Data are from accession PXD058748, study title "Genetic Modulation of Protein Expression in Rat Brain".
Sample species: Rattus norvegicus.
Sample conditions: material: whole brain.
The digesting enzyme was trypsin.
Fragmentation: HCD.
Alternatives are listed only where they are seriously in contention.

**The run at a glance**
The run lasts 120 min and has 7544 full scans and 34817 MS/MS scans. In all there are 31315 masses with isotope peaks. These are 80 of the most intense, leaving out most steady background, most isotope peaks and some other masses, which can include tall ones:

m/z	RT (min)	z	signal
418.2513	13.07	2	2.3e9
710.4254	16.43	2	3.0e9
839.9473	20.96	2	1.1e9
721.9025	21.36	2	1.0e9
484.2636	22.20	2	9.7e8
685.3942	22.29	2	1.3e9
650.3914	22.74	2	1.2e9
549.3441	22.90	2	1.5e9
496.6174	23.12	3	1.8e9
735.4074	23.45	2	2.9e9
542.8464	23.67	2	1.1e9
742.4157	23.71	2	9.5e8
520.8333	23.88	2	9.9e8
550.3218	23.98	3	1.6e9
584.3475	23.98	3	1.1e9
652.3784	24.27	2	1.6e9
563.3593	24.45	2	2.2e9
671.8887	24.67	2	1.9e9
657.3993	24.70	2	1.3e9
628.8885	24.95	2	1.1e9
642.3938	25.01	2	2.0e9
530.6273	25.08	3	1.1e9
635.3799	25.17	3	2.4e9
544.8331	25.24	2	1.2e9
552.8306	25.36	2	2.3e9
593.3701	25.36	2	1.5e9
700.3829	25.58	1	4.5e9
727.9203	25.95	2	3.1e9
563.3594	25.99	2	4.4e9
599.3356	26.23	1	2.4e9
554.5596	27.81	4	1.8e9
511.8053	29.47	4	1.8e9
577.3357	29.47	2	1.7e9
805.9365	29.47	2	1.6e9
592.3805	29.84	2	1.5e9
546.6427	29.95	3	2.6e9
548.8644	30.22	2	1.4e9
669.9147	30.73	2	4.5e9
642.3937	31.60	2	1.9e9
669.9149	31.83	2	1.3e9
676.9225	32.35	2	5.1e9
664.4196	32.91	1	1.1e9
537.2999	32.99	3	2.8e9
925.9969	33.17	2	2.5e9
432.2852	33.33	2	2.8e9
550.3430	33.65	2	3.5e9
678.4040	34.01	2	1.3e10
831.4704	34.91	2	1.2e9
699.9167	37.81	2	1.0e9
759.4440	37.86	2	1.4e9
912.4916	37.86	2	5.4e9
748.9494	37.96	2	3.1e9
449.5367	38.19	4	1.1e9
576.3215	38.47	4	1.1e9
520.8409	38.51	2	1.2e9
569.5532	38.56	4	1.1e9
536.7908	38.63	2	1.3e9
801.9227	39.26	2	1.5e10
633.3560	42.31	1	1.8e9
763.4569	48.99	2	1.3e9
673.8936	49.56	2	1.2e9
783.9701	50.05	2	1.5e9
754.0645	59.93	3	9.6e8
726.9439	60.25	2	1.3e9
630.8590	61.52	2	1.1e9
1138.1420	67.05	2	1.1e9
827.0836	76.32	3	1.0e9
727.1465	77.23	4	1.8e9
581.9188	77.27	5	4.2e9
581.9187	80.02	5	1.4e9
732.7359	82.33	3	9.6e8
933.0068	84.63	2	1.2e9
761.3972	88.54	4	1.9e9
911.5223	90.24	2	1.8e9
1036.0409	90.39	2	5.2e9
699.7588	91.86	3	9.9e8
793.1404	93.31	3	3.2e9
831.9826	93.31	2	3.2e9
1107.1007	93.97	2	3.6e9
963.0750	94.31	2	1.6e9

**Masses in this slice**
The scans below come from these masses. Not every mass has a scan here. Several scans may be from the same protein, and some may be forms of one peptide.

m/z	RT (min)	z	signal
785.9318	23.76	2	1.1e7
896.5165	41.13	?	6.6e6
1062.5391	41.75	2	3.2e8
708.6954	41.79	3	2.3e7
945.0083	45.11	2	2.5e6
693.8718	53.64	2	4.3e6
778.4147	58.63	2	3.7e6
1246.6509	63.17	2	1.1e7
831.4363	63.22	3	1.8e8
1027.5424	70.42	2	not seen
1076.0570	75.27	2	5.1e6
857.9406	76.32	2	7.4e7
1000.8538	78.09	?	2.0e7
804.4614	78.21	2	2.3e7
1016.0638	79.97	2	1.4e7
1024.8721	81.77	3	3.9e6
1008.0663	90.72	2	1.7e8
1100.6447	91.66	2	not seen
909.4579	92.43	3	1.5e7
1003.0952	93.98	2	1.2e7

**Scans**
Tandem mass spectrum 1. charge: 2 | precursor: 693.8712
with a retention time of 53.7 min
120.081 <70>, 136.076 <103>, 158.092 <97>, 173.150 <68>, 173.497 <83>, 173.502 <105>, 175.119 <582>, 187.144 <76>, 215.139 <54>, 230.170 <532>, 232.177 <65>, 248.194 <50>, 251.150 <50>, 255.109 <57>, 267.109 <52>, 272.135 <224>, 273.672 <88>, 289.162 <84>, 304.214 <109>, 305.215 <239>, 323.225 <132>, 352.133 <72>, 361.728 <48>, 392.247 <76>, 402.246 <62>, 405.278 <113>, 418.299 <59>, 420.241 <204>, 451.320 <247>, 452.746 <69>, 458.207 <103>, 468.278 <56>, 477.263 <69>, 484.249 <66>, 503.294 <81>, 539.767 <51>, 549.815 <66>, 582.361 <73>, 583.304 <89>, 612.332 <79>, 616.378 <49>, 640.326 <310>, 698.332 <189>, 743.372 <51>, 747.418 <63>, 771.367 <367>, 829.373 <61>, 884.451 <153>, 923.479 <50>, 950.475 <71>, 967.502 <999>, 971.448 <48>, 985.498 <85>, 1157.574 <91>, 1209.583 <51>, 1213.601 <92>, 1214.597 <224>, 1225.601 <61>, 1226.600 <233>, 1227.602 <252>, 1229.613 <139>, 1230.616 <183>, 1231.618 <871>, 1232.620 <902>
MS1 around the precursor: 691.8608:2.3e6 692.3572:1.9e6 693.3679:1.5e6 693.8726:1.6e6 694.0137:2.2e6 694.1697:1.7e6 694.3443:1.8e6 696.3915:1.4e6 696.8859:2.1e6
Peptide: [TMTpro]-DGYMLTLNR
How sure: 0.99
From: Fetuin-B (Fetub, Q9QX79)
Fragment ions: y1 at 175.12 | y2 at 289.16 | y3 at 402.25 | y4 at 503.29 | y5 at 616.38 | y6 at 747.42 | y8 at 967.50 | b1 at 420.24 | b2 at 477.26 | b3 at 640.33 | b4 at 771.37 | b5 at 884.45 | b6 at 985.50 | y1-NH3 at 158.09 | y2-NH3 at 272.14 | y8-NH3 at 950.48 | a1 at 392.25 | a3 at 612.33 | a4 at 743.37 | internal GYM at 352.13 | imm(Y) at 136.08 | tag ion at 305.22

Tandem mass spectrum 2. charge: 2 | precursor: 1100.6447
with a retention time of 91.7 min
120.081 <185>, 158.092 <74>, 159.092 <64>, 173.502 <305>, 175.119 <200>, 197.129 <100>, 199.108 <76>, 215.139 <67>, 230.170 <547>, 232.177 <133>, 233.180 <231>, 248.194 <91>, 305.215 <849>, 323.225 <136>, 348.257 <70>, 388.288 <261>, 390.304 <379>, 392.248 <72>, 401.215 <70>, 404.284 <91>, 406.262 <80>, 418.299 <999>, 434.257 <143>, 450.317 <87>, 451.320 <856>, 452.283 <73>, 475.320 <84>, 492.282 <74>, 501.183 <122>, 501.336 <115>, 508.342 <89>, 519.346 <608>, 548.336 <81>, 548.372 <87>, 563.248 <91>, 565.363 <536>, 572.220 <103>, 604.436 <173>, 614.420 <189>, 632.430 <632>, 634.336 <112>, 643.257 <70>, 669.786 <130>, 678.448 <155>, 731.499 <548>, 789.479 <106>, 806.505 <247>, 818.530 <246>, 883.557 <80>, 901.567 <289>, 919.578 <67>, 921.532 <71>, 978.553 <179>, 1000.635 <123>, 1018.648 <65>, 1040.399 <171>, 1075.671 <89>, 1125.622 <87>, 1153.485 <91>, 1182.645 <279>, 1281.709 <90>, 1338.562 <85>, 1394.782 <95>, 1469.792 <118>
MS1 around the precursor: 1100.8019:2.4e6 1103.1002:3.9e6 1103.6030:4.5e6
Peptide: [TMTpro]-LTIVSTVGFGDQINK[TMTpro]
How sure: 0.99
From: Septin (Septin6, A0A8I6AA08)
Fragment ions: y1 at 451.32 | y2 at 565.36 | y3 at 678.45 | y4 at 806.51 | y5 at 921.53 | y6 at 978.55 | y7 at 1125.62 | y8 at 1182.65 | y9 at 1281.71 | y11 at 1469.79 | b1 at 418.30 | b2 at 519.35 | b3 at 632.43 | b4 at 731.50 | b5 at 818.53 | b6 at 919.58 | b7 at 1018.65 | b8 at 1075.67 | b11 at 1394.78 | y2-NH3 at 548.34 | y4-NH3 at 789.48 | b2-H2O at 501.34 | b3-H2O at 614.42 | b6-H2O at 901.57 | b7-H2O at 1000.64 | a1 at 390.30 | a3 at 604.44 | internal TI-H2O at 197.13 | internal TI at 215.14 | imm(F) at 120.08 | tag ion at 305.22

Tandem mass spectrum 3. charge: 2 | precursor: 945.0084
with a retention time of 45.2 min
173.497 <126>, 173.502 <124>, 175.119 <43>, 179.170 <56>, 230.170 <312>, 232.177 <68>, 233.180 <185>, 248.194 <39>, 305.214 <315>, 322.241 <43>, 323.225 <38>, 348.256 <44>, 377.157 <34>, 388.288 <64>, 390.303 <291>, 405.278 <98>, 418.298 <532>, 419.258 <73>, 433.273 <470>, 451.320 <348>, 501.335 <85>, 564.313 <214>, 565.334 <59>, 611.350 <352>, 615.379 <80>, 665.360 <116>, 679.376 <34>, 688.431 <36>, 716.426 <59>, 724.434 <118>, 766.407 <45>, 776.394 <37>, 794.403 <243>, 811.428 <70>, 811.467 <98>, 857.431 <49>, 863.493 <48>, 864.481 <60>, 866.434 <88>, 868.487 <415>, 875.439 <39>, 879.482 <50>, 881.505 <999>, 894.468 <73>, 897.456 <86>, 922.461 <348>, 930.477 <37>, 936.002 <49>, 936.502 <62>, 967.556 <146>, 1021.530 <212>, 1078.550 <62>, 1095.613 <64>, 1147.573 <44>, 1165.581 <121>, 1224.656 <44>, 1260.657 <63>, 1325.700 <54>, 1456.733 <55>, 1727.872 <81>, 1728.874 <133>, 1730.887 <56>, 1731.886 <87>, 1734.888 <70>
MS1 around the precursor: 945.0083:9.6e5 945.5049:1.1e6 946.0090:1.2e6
Peptide: [TMTpro]-QMTEQVGSIC[Carbamidomethyl]K[TMTpro]
How sure: 0.99
From: Nuclear pore complex protein Nup85 (Nup85, Q4QQS8)
Fragment ions: y1 at 451.32 | y2 at 611.35 | y3 at 724.43 | y4 at 811.47 | y5 at 868.49 | y6 at 967.56 | y7 at 1095.61 | y8 at 1224.66 | y9 at 1325.70 | y10 at 1456.73 | b1 at 433.27 | b2 at 564.31 | b3 at 665.36 | b4 at 794.40 | b5 at 922.46 | b6 at 1021.53 | b7 at 1078.55 | b8 at 1165.58 | b4-H2O at 776.39 | b8-H2O at 1147.57 | b9-H2O at 1260.66 | a1 at 405.28 | a4 at 766.41 | a5 at 894.47 | prec-H2O^2 at 936.00 | prec-NH3^2 at 936.50 | tag ion at 305.21

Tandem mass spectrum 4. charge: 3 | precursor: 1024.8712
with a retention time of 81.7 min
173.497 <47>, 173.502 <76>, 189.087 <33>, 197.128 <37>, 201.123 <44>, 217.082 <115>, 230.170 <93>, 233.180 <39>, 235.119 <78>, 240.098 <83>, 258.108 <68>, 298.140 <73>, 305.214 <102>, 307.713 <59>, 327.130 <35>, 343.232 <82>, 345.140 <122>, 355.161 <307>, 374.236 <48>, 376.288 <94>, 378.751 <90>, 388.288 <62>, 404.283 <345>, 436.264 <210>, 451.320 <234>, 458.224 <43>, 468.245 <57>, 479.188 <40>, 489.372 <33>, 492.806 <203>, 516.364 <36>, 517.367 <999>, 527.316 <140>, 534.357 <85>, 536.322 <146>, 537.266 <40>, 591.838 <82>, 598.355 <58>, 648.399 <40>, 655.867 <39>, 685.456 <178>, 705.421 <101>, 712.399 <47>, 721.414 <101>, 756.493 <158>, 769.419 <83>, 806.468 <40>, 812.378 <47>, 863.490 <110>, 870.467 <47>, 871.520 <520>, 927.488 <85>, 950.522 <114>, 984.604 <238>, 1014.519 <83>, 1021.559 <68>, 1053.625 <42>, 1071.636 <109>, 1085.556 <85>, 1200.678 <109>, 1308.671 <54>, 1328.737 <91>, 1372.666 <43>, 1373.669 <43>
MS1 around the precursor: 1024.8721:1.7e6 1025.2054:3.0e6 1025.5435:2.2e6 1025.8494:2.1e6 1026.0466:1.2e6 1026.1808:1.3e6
Peptide: [TMTpro]-VIPAADLSEQISTAGTEASGTGNM[Oxidation]K[TMTpro]
How sure: 0.99
From: Glycogen phosphorylase, muscle form (Pygm, P09812)
Fragment ions: y1 at 451.32 | y2 at 598.36 | y3 at 712.40 | y4 at 769.42 | y5 at 870.47 | y6 at 927.49 | y7 at 1014.52 | y8 at 1085.56 | y11 at 1372.67 | b1 at 404.28 | b2 at 517.37 | b4 at 685.46 | b5 at 756.49 | b6 at 871.52 | b7 at 984.60 | b8 at 1071.64 | b9 at 1200.68 | b10 at 1328.74 | y2-CH4SO at 534.36 | y3-CH4SO at 648.40 | y4-CH4SO at 705.42 | y5-CH4SO at 806.47 | y6-CH4SO at 863.49 | y7-CH4SO at 950.52 | y8-CH4SO at 1021.56 | y11-CH4SO at 1308.67 | b8-H2O at 1053.63 | a1 at 376.29 | a2 at 489.37 | internal ST at 189.09 | internal LS at 201.12 | internal SE at 217.08 | internal EQ-H2O at 240.10 | internal EQ at 258.11 | internal SEQ-H2O at 327.13 | internal SEQ at 345.14 | internal PAAD at 355.16 | internal LSEQ at 458.22 | internal PAADL at 468.25 | tag ion at 305.21 | y11+i at 1373.67

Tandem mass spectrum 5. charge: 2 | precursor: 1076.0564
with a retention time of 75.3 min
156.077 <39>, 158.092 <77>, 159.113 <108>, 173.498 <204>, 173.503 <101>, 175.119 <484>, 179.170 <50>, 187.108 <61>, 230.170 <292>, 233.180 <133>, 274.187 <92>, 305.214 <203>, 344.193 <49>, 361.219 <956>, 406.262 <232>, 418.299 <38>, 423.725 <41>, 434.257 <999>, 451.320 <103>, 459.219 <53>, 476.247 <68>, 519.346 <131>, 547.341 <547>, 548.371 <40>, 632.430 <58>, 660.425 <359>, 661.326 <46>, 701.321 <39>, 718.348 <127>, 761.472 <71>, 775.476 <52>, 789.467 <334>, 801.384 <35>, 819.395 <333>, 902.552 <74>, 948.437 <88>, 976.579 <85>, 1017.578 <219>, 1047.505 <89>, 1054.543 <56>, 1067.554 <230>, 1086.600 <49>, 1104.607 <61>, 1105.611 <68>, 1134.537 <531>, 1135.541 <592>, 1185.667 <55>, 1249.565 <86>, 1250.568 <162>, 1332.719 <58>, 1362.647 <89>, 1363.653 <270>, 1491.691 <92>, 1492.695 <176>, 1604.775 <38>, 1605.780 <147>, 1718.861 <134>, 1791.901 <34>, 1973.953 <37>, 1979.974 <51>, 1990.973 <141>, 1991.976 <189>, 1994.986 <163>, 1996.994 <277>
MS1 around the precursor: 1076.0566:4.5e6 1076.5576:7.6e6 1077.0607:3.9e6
Peptide: [TMTpro]-ELLELDSVETGGQDSVR
How sure: 0.99
From: BAG cochaperone 4 (Bag4, A0ABZ3NN99)
Fragment ions: y1 at 175.12 | y2 at 274.19 | y3 at 361.22 | y4 at 476.25 | y6 at 661.33 | y7 at 718.35 | y8 at 819.40 | y9 at 948.44 | y10 at 1047.51 | y11 at 1134.54 | y12 at 1249.57 | y13 at 1362.65 | y14 at 1491.69 | y15 at 1604.78 | b1 at 434.26 | b2 at 547.34 | b3 at 660.43 | b4 at 789.47 | b5 at 902.55 | b6 at 1017.58 | b7 at 1104.61 | b9 at 1332.72 | y1-NH3 at 158.09 | y3-NH3 at 344.19 | y4-NH3 at 459.22 | y7-NH3 at 701.32 | y8-H2O at 801.38 | b7-H2O at 1086.60 | b8-H2O at 1185.67 | a1 at 406.26 | a2 at 519.35 | a3 at 632.43 | a4 at 761.47 | prec-NH3^2 at 1067.55 | internal SV-CO at 159.11 | internal SV at 187.11 | tag ion at 305.21 | b7+i at 1105.61 | y11+i at 1135.54

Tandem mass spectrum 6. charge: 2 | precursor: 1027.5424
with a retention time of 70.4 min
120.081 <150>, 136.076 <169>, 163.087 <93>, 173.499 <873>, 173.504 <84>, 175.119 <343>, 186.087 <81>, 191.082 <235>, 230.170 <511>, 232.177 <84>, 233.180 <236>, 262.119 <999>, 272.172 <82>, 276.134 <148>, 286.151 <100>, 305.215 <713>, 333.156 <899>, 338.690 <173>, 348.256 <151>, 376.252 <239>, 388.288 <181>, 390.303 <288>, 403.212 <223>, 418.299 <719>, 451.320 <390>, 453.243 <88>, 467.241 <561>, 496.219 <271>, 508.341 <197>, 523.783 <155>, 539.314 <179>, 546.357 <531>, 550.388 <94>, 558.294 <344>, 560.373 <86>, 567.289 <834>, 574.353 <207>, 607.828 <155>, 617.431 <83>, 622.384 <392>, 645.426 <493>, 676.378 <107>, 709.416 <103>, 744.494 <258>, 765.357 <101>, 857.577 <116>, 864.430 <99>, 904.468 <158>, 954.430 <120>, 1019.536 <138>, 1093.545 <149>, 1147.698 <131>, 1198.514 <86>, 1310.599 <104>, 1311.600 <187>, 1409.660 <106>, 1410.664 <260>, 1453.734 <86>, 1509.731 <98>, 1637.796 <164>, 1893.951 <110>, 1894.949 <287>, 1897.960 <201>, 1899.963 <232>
Peptide: [TMTpro]-LQVVLNESNADTYAGR
How sure: 0.99
From: Structural maintenance of chromosomes flexible hinge domain containing 1 (Smchd1, A0A8I6GAU4)
Fragment ions: y1 at 175.12 | y5 at 567.29 | y9 at 954.43 | y12 at 1310.60 | y13 at 1409.66 | b1 at 418.30 | b2 at 546.36 | b3 at 645.43 | b4 at 744.49 | b5 at 857.58 | y3-NH3 at 286.15 | a1 at 390.30 | a3 at 617.43 | imm(Y) at 136.08 | tag ion at 305.22

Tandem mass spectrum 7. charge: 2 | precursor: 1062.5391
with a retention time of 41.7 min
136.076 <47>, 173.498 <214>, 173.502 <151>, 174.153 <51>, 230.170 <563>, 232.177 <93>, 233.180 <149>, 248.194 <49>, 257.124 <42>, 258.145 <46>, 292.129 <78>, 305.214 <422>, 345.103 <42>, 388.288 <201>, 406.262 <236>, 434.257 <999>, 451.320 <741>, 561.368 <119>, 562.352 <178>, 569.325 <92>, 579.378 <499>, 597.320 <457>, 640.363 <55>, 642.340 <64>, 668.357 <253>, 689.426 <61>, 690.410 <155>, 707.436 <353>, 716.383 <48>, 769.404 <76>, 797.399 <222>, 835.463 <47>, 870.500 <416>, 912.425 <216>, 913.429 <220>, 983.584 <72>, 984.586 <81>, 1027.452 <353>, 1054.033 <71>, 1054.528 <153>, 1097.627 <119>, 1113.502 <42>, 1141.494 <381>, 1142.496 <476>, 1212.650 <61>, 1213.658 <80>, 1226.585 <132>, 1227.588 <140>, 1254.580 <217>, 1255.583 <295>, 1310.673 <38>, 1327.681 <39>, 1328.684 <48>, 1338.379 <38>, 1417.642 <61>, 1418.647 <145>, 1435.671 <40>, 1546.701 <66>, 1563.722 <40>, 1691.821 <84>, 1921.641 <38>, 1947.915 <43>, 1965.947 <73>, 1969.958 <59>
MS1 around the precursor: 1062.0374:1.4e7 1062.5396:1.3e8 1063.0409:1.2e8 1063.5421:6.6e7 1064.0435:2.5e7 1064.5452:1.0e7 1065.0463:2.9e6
Peptide: [TMTpro]-EYAEDDNIYQQK[TMTpro]
How sure: 0.99
From: Ubiquitin thioesterase OTUB1 (Otub1, B2RYG6)
Fragment ions: y1 at 451.32 | y2 at 579.38 | y3 at 707.44 | y4 at 870.50 | y5 at 983.58 | y6 at 1097.63 | y7 at 1212.65 | y8 at 1327.68 | b1 at 434.26 | b2 at 597.32 | b3 at 668.36 | b4 at 797.40 | b5 at 912.43 | b6 at 1027.45 | b7 at 1141.49 | b8 at 1254.58 | b9 at 1417.64 | y2-H2O at 561.37 | y2-NH3 at 562.35 | y3-H2O at 689.43 | y3-NH3 at 690.41 | a1 at 406.26 | a2 at 569.33 | a3 at 640.36 | a4 at 769.40 | a7 at 1113.50 | a8 at 1226.59 | prec-NH3^2 at 1054.03 | internal QQ at 257.12 | internal YQ at 292.13 | internal DDN at 345.10 | imm(Y) at 136.08 | tag ion at 305.21 | b5+i at 913.43 | y5+i at 984.59 | prec-NH3^2+i at 1054.53 | b7+i at 1142.50 | y7+i at 1213.66 | a8+i at 1227.59 | b8+i at 1255.58 | y8+i at 1328.68

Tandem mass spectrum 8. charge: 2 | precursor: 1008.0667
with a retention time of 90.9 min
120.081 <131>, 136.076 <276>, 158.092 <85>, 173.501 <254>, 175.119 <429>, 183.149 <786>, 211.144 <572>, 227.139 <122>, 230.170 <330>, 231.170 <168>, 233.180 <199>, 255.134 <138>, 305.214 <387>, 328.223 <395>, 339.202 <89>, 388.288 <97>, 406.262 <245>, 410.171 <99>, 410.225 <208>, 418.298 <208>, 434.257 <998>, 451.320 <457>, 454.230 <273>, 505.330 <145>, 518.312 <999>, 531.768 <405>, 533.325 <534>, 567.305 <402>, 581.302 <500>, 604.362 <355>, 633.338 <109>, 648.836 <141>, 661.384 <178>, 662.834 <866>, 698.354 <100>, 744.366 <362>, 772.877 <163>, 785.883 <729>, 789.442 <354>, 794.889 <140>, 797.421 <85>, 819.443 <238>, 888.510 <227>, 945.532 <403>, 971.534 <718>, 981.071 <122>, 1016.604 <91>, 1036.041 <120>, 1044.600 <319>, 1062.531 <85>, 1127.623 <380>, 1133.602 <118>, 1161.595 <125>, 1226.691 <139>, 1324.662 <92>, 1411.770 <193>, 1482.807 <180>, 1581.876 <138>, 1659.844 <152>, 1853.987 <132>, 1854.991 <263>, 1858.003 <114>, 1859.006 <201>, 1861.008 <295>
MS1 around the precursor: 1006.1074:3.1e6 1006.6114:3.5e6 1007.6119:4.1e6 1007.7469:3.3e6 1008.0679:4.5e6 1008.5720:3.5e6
Peptide: [TMTpro]-EVAGQVGVPLQDLMVR
How sure: 0.99
From: Aspartyl aminopeptidase (Dnpep, A6JW17)
Fragment ions: y1 at 175.12 | y4 at 518.31 | y5 at 633.34 | y8 at 971.53 | y10 at 1127.62 | y11 at 1226.69 | y13 at 1411.77 | y14 at 1482.81 | y15 at 1581.88 | b1 at 434.26 | b2 at 533.33 | b3 at 604.36 | b4 at 661.38 | b5 at 789.44 | b6 at 888.51 | b7 at 945.53 | b8 at 1044.60 | y1-NH3 at 158.09 | y6-NH3 at 744.37 | a1 at 406.26 | a2 at 505.33 | a8 at 1016.60 | internal PL-CO at 183.15 | internal PL at 211.14 | internal PLQ at 339.20 | internal PLQD at 454.23 | internal PLQDLM at 698.35 | tag ion at 305.21

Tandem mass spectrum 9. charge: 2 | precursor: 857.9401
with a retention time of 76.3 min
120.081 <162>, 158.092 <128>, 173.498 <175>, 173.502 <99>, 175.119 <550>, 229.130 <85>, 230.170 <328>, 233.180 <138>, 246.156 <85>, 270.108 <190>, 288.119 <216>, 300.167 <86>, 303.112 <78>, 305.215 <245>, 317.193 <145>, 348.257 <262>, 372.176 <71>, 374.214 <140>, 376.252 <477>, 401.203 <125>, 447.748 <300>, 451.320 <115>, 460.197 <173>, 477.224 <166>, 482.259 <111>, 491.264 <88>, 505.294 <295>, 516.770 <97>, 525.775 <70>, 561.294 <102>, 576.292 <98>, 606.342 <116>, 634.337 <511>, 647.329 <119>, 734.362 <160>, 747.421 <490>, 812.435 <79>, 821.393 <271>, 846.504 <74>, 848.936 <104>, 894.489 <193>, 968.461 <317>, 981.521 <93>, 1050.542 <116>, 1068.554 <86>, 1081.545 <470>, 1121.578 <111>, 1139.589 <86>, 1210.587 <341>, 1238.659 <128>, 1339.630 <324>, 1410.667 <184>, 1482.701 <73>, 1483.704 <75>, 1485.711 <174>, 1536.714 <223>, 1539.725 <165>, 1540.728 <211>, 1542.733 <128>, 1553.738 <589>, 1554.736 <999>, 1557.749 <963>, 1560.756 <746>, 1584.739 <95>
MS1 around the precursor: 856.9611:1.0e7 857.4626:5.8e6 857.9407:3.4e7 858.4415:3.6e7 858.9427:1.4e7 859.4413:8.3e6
Peptide: [TMTpro]-AEELFSSAVC[Carbamidomethyl]AAR
How sure: 0.99
From: Chronophin (Pdxp, Q8VD52)
Fragment ions: y1 at 175.12 | y2 at 246.16 | y3 at 317.19 | y4 at 477.22 | y5 at 576.29 | y6 at 647.33 | y7 at 734.36 | y8 at 821.39 | y9 at 968.46 | y10 at 1081.55 | y11 at 1210.59 | y12 at 1339.63 | b1 at 376.25 | b2 at 505.29 | b3 at 634.34 | b4 at 747.42 | b5 at 894.49 | b6 at 981.52 | b7 at 1068.55 | b8 at 1139.59 | b9 at 1238.66 | y1-NH3 at 158.09 | y2-NH3 at 229.13 | y3-NH3 at 300.17 | y4-NH3 at 460.20 | b7-H2O at 1050.54 | b8-H2O at 1121.58 | a1 at 348.26 | a3 at 606.34 | prec-H2O^2 at 848.94 | internal C[Carbamidomethyl]AA at 303.11 | internal EEL at 372.18 | imm(F) at 120.08 | tag ion at 305.22

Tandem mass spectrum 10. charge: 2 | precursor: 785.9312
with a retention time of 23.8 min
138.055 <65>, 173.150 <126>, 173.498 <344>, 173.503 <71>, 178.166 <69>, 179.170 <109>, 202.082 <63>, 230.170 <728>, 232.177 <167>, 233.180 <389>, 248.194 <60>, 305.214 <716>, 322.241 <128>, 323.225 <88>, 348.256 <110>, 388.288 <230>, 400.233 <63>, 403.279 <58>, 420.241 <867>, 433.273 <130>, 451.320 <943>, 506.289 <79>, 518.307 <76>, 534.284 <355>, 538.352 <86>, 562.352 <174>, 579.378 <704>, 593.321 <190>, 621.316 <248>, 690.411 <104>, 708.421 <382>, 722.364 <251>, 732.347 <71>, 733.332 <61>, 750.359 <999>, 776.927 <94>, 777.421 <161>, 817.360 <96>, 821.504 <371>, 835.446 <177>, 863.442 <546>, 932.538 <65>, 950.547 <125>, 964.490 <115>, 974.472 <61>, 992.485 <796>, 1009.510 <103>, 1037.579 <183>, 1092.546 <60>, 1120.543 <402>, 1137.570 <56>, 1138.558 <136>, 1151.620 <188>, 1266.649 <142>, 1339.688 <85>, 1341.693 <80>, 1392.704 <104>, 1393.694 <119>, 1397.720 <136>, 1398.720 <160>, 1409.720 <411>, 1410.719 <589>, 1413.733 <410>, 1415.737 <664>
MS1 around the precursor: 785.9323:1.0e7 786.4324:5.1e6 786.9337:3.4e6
Peptide: [TMTpro]-DNSELEQK[TMTpro]
How sure: 0.99
From: DNA repair protein RAD50 (Rad50, Q9JIL8)
Fragment ions: y1 at 451.32 | y2 at 579.38 | y3 at 708.42 | y4 at 821.50 | y5 at 950.55 | y6 at 1037.58 | y7 at 1151.62 | b1 at 420.24 | b2 at 534.28 | b3 at 621.32 | b4 at 750.36 | b5 at 863.44 | b6 at 992.49 | b7 at 1120.54 | y2-NH3 at 562.35 | y3-H2O at 690.41 | y5-H2O at 932.54 | b4-H2O at 732.35 | b4-NH3 at 733.33 | b6-H2O at 974.47 | a2 at 506.29 | a3 at 593.32 | a4 at 722.36 | a5 at 835.45 | a6 at 964.49 | a7 at 1092.55 | prec-H2O^2 at 776.93 | prec-NH3^2 at 777.42 | internal NS at 202.08 | tag ion at 305.21

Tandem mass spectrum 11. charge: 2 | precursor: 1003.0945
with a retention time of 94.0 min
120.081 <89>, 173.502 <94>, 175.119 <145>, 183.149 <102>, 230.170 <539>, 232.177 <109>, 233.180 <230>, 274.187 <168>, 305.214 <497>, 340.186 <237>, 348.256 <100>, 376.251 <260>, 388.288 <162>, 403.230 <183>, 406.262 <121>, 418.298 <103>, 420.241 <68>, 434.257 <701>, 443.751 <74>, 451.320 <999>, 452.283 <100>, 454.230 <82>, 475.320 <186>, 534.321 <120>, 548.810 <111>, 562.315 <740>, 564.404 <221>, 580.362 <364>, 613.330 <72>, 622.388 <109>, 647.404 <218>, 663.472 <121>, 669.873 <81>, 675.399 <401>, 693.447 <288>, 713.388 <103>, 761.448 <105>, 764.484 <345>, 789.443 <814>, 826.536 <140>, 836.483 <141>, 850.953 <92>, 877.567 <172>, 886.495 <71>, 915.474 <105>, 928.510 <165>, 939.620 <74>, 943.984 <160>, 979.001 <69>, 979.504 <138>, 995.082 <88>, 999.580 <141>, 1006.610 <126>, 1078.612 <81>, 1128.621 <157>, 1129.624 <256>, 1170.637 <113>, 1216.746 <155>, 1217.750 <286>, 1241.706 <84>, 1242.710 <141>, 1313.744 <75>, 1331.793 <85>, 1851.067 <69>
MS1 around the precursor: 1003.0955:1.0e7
Peptide: [TMTpro]-EQINPLEIALEK[TMTpro]
How sure: 0.99
From: DNA repair protein RAD50 (Rad50, Q9JIL8)
Fragment ions: y1 at 451.32 | y2 at 580.36 | y3 at 693.45 | y4 at 764.48 | y5 at 877.57 | y6 at 1006.61 | y8 at 1216.75 | b1 at 434.26 | b2 at 562.32 | b3 at 675.40 | b4 at 789.44 | b5 at 886.50 | b6 at 999.58 | b7 at 1128.62 | b8 at 1241.71 | a1 at 406.26 | a2 at 534.32 | a3 at 647.40 | a4 at 761.45 | internal PLE at 340.19 | internal NPLE at 454.23 | tag ion at 305.21
Another precursor seems to contribute: [TMTpro]-AVFVDLEPTVIDEVR [z=2] - y1 at 175.12 | y2 at 274.19 | y3 at 403.23 | b2 at 475.32 | b3 at 622.39 | b5 at 836.48 | y8 at 928.51 | b7 at 1078.61 | y10 at 1170.64

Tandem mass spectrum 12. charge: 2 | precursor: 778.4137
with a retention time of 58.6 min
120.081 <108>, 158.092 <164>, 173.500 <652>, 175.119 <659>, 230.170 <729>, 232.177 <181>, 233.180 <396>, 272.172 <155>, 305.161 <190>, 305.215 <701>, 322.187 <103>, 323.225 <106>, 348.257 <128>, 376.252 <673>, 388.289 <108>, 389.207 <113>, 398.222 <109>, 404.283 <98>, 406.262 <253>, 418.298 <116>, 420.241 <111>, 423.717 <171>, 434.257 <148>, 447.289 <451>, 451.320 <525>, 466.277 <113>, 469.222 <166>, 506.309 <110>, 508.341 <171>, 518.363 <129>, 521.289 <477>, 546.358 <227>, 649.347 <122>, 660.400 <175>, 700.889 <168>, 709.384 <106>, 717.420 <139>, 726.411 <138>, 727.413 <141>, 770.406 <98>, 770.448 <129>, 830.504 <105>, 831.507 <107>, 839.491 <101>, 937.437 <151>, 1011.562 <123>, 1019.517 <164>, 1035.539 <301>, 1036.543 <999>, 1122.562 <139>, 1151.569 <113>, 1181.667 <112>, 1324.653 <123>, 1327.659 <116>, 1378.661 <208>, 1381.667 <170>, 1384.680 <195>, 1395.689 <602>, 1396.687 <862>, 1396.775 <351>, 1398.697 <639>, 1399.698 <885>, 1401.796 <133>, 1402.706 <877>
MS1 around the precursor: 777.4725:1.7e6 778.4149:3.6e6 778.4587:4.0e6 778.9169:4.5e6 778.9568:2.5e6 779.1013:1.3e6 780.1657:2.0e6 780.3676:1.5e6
Peptide: [TMTpro]-TDQQC[Carbamidomethyl]LALFR
How sure: 0.99
From: Palmitoyl thioesterase CPT1C (Cpt1c, F1LN46)
Fragment ions: y1 at 175.12 | y2 at 322.19 | y4 at 506.31 | y8 at 1035.54 | b1 at 406.26 | b2 at 521.29 | b3 at 649.35 | b5 at 937.44 | y1-NH3 at 158.09 | y2-NH3 at 305.16 | imm(F) at 120.08 | tag ion at 305.22

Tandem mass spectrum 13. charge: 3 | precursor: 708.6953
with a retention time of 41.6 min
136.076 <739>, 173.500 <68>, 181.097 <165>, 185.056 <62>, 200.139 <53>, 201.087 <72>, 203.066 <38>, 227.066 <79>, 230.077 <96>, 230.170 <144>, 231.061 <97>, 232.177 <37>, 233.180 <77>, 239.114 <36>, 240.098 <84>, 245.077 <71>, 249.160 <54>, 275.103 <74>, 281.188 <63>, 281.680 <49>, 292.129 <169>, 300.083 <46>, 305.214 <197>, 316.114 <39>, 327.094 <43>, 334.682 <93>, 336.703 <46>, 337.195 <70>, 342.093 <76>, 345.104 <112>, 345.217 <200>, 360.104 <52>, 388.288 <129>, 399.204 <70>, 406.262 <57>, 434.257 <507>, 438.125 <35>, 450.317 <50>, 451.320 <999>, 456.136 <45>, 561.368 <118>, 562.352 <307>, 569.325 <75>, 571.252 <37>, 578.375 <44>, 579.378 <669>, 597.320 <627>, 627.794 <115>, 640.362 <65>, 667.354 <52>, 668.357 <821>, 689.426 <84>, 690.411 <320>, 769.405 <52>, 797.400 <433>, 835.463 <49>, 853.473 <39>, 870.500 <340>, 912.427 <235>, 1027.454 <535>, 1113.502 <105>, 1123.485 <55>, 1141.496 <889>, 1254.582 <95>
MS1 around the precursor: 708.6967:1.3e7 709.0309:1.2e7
The same neutral mass as scan 7, in a different charge state and at about the same time. Shared peaks include scan 7's b4, b5, b6, b7, b8, y1, y2 and y4.
Peptide: [TMTpro]-EYAEDDNIYQQK[TMTpro]
How sure: 0.99
From: Ubiquitin thioesterase OTUB1 (Otub1, B2RYG6)
Fragment ions: y1 at 451.32 | y2 at 579.38 | y4 at 870.50 | b1 at 434.26 | b2 at 597.32 | b3 at 668.36 | b4 at 797.40 | b5 at 912.43 | b6 at 1027.45 | b7 at 1141.50 | b8 at 1254.58 | y2-H2O at 561.37 | y2-NH3 at 562.35 | y2-NH3^2 at 281.68 | y3-H2O at 689.43 | y3-NH3 at 690.41 | y4-NH3 at 853.47 | b7-H2O at 1123.49 | a1 at 406.26 | a2 at 569.33 | a3 at 640.36 | a4 at 769.41 | a7 at 1113.50 | internal AE at 201.09 | internal DD-CO at 203.07 | internal ED-H2O at 227.07 | internal DN at 230.08 | internal DD at 231.06 | internal ED at 245.08 | internal YQ at 292.13 | internal AED at 316.11 | internal EDD-H2O at 342.09 | internal DDN at 345.10 | internal EDD at 360.10 | imm(Y) at 136.08 | tag ion at 305.21

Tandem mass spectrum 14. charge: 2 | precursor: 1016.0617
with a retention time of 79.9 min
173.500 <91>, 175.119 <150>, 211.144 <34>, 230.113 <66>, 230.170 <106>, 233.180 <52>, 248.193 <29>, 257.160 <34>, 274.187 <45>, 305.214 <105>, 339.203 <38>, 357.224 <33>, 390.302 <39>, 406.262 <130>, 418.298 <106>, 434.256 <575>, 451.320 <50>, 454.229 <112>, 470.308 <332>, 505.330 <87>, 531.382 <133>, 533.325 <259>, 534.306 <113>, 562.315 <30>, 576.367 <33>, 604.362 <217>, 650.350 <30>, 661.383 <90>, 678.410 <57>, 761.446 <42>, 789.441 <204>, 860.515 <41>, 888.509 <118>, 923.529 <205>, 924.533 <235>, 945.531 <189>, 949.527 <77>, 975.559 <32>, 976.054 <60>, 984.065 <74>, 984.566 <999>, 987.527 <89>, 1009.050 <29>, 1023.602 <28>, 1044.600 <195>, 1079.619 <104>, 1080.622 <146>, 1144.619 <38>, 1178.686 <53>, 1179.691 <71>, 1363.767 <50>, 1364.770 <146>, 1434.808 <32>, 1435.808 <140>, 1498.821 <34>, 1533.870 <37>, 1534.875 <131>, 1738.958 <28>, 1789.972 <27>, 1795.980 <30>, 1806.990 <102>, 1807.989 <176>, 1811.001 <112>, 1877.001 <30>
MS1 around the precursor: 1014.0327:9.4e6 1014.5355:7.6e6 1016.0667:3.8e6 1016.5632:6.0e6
Compared with scan 8, this peptide measures about 15.99 Da heavier. Recurring here: scan 8's b2, b3, b4, b5, b6, b7, b8 and y1. Moved by the same mass: scan 8's y4 to 534.31, y8 to 987.53.
Peptide: [TMTpro]-EVAGQVGVPLQDLM[Oxidation]VR
How sure: 0.99
From: Aspartyl aminopeptidase (Dnpep, A6JW17)
Fragment ions: y1 at 175.12 | y2 at 274.19 | y4 at 534.31 | y8 at 987.53 | b1 at 434.26 | b2 at 533.33 | b3 at 604.36 | b4 at 661.38 | b5 at 789.44 | b6 at 888.51 | b7 at 945.53 | b8 at 1044.60 | y2-NH3 at 257.16 | y3-CH4SO at 357.22 | y4-CH4SO at 470.31 | y8-CH4SO at 923.53 | y10-CH4SO at 1079.62 | y11-CH4SO at 1178.69 | y13-CH4SO at 1363.77 | y14-CH4SO at 1434.81 | y15-CH4SO at 1533.87 | a1 at 406.26 | a2 at 505.33 | a3 at 576.37 | a5 at 761.45 | a6 at 860.52 | prec-CH4SO^2 at 984.07 | internal PLQ at 339.20 | internal PLQD at 454.23 | tag ion at 305.21 | y8-CH4SO+i at 924.53 | y11-CH4SO+i at 1179.69

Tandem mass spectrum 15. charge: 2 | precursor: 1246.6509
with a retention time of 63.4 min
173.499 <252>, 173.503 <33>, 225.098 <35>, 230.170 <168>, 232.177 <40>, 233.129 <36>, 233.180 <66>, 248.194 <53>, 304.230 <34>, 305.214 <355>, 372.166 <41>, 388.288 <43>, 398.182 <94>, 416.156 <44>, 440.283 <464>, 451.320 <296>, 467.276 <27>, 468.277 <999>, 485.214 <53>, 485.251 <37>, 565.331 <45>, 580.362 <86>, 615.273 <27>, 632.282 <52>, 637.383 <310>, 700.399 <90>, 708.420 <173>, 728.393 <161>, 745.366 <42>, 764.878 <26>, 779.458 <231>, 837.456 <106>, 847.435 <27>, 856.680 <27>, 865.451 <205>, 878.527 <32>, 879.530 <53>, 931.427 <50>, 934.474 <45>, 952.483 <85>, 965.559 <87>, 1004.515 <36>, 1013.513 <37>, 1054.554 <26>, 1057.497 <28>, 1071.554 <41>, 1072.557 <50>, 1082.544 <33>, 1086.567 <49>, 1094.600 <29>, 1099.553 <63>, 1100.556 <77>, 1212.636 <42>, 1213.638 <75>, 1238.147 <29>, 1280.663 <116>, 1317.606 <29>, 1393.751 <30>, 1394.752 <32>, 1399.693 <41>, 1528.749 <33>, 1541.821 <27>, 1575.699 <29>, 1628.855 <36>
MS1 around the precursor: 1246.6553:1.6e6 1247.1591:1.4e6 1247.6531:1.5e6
Peptide: [TMTpro]-YPYHSFIGEESVAAGEK[TMTpro]
How sure: 0.99
From: Lithium-sensitive myo-inositol monophosphatase A1 (P97618)
Fragment ions: y1 at 451.32 | y2 at 580.36 | y3 at 637.38 | y4 at 708.42 | y5 at 779.46 | y6 at 878.53 | y7 at 965.56 | y8 at 1094.60 | y10 at 1280.66 | y11 at 1393.75 | b1 at 468.28 | b2 at 565.33 | b3 at 728.39 | b4 at 865.45 | b5 at 952.48 | b6 at 1099.55 | b7 at 1212.64 | b4-H2O at 847.44 | b5-H2O at 934.47 | a1 at 440.28 | a3 at 700.40 | a4 at 837.46 | a6 at 1071.55 | prec-NH3^2 at 1238.15 | internal HS at 225.10 | internal HSF at 372.17 | internal PYH at 398.18 | internal PYHS at 485.21 | internal HSFI at 485.25 | internal PYHSF at 632.28 | internal PYHSFI at 745.37 | tag ion at 305.21 | a6+i at 1072.56 | b6+i at 1100.56 | y11+i at 1394.75

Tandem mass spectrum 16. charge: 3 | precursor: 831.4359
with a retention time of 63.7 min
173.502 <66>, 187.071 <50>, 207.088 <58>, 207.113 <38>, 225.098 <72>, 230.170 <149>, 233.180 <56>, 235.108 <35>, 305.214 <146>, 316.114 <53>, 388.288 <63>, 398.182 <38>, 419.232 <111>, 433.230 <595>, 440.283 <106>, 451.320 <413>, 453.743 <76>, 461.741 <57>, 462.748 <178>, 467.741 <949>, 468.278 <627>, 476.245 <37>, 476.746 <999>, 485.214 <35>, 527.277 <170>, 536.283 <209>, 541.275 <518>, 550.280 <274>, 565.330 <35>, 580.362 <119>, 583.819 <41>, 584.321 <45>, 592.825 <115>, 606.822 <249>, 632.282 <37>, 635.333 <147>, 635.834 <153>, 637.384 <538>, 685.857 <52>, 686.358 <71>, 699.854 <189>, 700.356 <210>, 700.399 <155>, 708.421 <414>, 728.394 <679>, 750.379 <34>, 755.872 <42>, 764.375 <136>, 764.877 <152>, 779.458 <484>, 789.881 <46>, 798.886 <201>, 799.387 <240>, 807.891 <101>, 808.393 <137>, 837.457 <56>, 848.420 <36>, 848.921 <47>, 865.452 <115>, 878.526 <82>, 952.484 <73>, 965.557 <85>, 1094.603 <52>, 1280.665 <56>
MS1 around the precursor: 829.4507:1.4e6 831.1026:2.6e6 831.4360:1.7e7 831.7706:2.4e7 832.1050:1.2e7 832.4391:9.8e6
Same neutral mass as scan 15, in a different charge state and at about the same time. Recurring here: scan 15's y2, y3, y4, y5, y6, y7, y8 and y10.
Peptide: [TMTpro]-YPYHSFIGEESVAAGEK[TMTpro]
How sure: 0.99
From: Lithium-sensitive myo-inositol monophosphatase A1 (P97618)
Fragment ions: y1 at 451.32 | y2 at 580.36 | y3 at 637.38 | y4 at 708.42 | y5 at 779.46 | y6 at 878.53 | y7 at 965.56 | y8 at 1094.60 | y10 at 1280.67 | b1 at 468.28 | b2 at 565.33 | b3 at 728.39 | b4 at 865.45 | b4^2 at 433.23 | b5 at 952.48 | b5^2 at 476.75 | b6^2 at 550.28 | b7^2 at 606.82 | b8^2 at 635.33 | b9^2 at 699.85 | b10^2 at 764.38 | b11^2 at 807.89 | b5-H2O^2 at 467.74 | b6-H2O^2 at 541.28 | b11-H2O^2 at 798.89 | b12-H2O^2 at 848.42 | a1 at 440.28 | a3 at 700.40 | a4 at 837.46 | internal GE at 187.07 | internal HS-H2O at 207.09 | internal SF-CO at 207.11 | internal HS at 225.10 | internal SF at 235.11 | internal GEE at 316.11 | internal PYH at 398.18 | internal PYHS at 485.21 | internal PYHSF at 632.28 | tag ion at 305.21 | b8^2+i at 635.83 | b9^2+i at 700.36 | b10^2+i at 764.88 | b11-H2O^2+i at 799.39 | b11^2+i at 808.39 | b12-H2O^2+i at 848.92

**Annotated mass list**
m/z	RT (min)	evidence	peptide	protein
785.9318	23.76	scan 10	[TMTpro]-DNSELEQK[TMTpro]	Rad50
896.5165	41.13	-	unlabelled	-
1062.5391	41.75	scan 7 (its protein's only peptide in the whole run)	[TMTpro]-EYAEDDNIYQQK[TMTpro]	Otub1 (rests on one peptide)
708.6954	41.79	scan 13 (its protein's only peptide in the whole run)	[TMTpro]-EYAEDDNIYQQK[TMTpro]	Otub1 (rests on one peptide)
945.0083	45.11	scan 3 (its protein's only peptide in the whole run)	[TMTpro]-QMTEQVGSIC[Carbamidomethyl]K[TMTpro]	Nup85 (rests on one peptide)
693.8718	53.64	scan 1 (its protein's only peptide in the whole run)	[TMTpro]-DGYMLTLNR	Fetub (rests on one peptide)
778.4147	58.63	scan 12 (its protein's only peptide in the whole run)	[TMTpro]-TDQQC[Carbamidomethyl]LALFR	Cpt1c (rests on one peptide)
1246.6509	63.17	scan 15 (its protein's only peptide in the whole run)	[TMTpro]-YPYHSFIGEESVAAGEK[TMTpro]	Lithium-sensitive myo-inositol monophosphatase A1 (P97618) (rests on one peptide)
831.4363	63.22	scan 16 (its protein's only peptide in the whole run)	[TMTpro]-YPYHSFIGEESVAAGEK[TMTpro]	Lithium-sensitive myo-inositol monophosphatase A1 (P97618) (rests on one peptide)
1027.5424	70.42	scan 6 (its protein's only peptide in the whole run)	[TMTpro]-LQVVLNESNADTYAGR	Smchd1 (rests on one peptide)
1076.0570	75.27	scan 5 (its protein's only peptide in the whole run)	[TMTpro]-ELLELDSVETGGQDSVR	Bag4 (rests on one peptide)
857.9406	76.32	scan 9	[TMTpro]-AEELFSSAVC[Carbamidomethyl]AAR	Pdxp
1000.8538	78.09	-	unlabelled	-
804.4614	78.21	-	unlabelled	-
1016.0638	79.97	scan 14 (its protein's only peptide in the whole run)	[TMTpro]-EVAGQVGVPLQDLM[Oxidation]VR	Dnpep (rests on one peptide)
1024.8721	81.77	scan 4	[TMTpro]-VIPAADLSEQISTAGTEASGTGNM[Oxidation]K[TMTpro]	Pygm
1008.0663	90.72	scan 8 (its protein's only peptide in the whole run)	[TMTpro]-EVAGQVGVPLQDLMVR	Dnpep (rests on one peptide)
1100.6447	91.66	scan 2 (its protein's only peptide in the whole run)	[TMTpro]-LTIVSTVGFGDQINK[TMTpro]	Septin6 (rests on one peptide)
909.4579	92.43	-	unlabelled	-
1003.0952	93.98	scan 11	[TMTpro]-EQINPLEIALEK[TMTpro]	Rad50

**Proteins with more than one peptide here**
- Scans 10 and 11: 2 peptides of DNA repair protein RAD50 (Rad50, Q9JIL8). These scans cover residues 285-292 and 910-921 of its 1312 residues.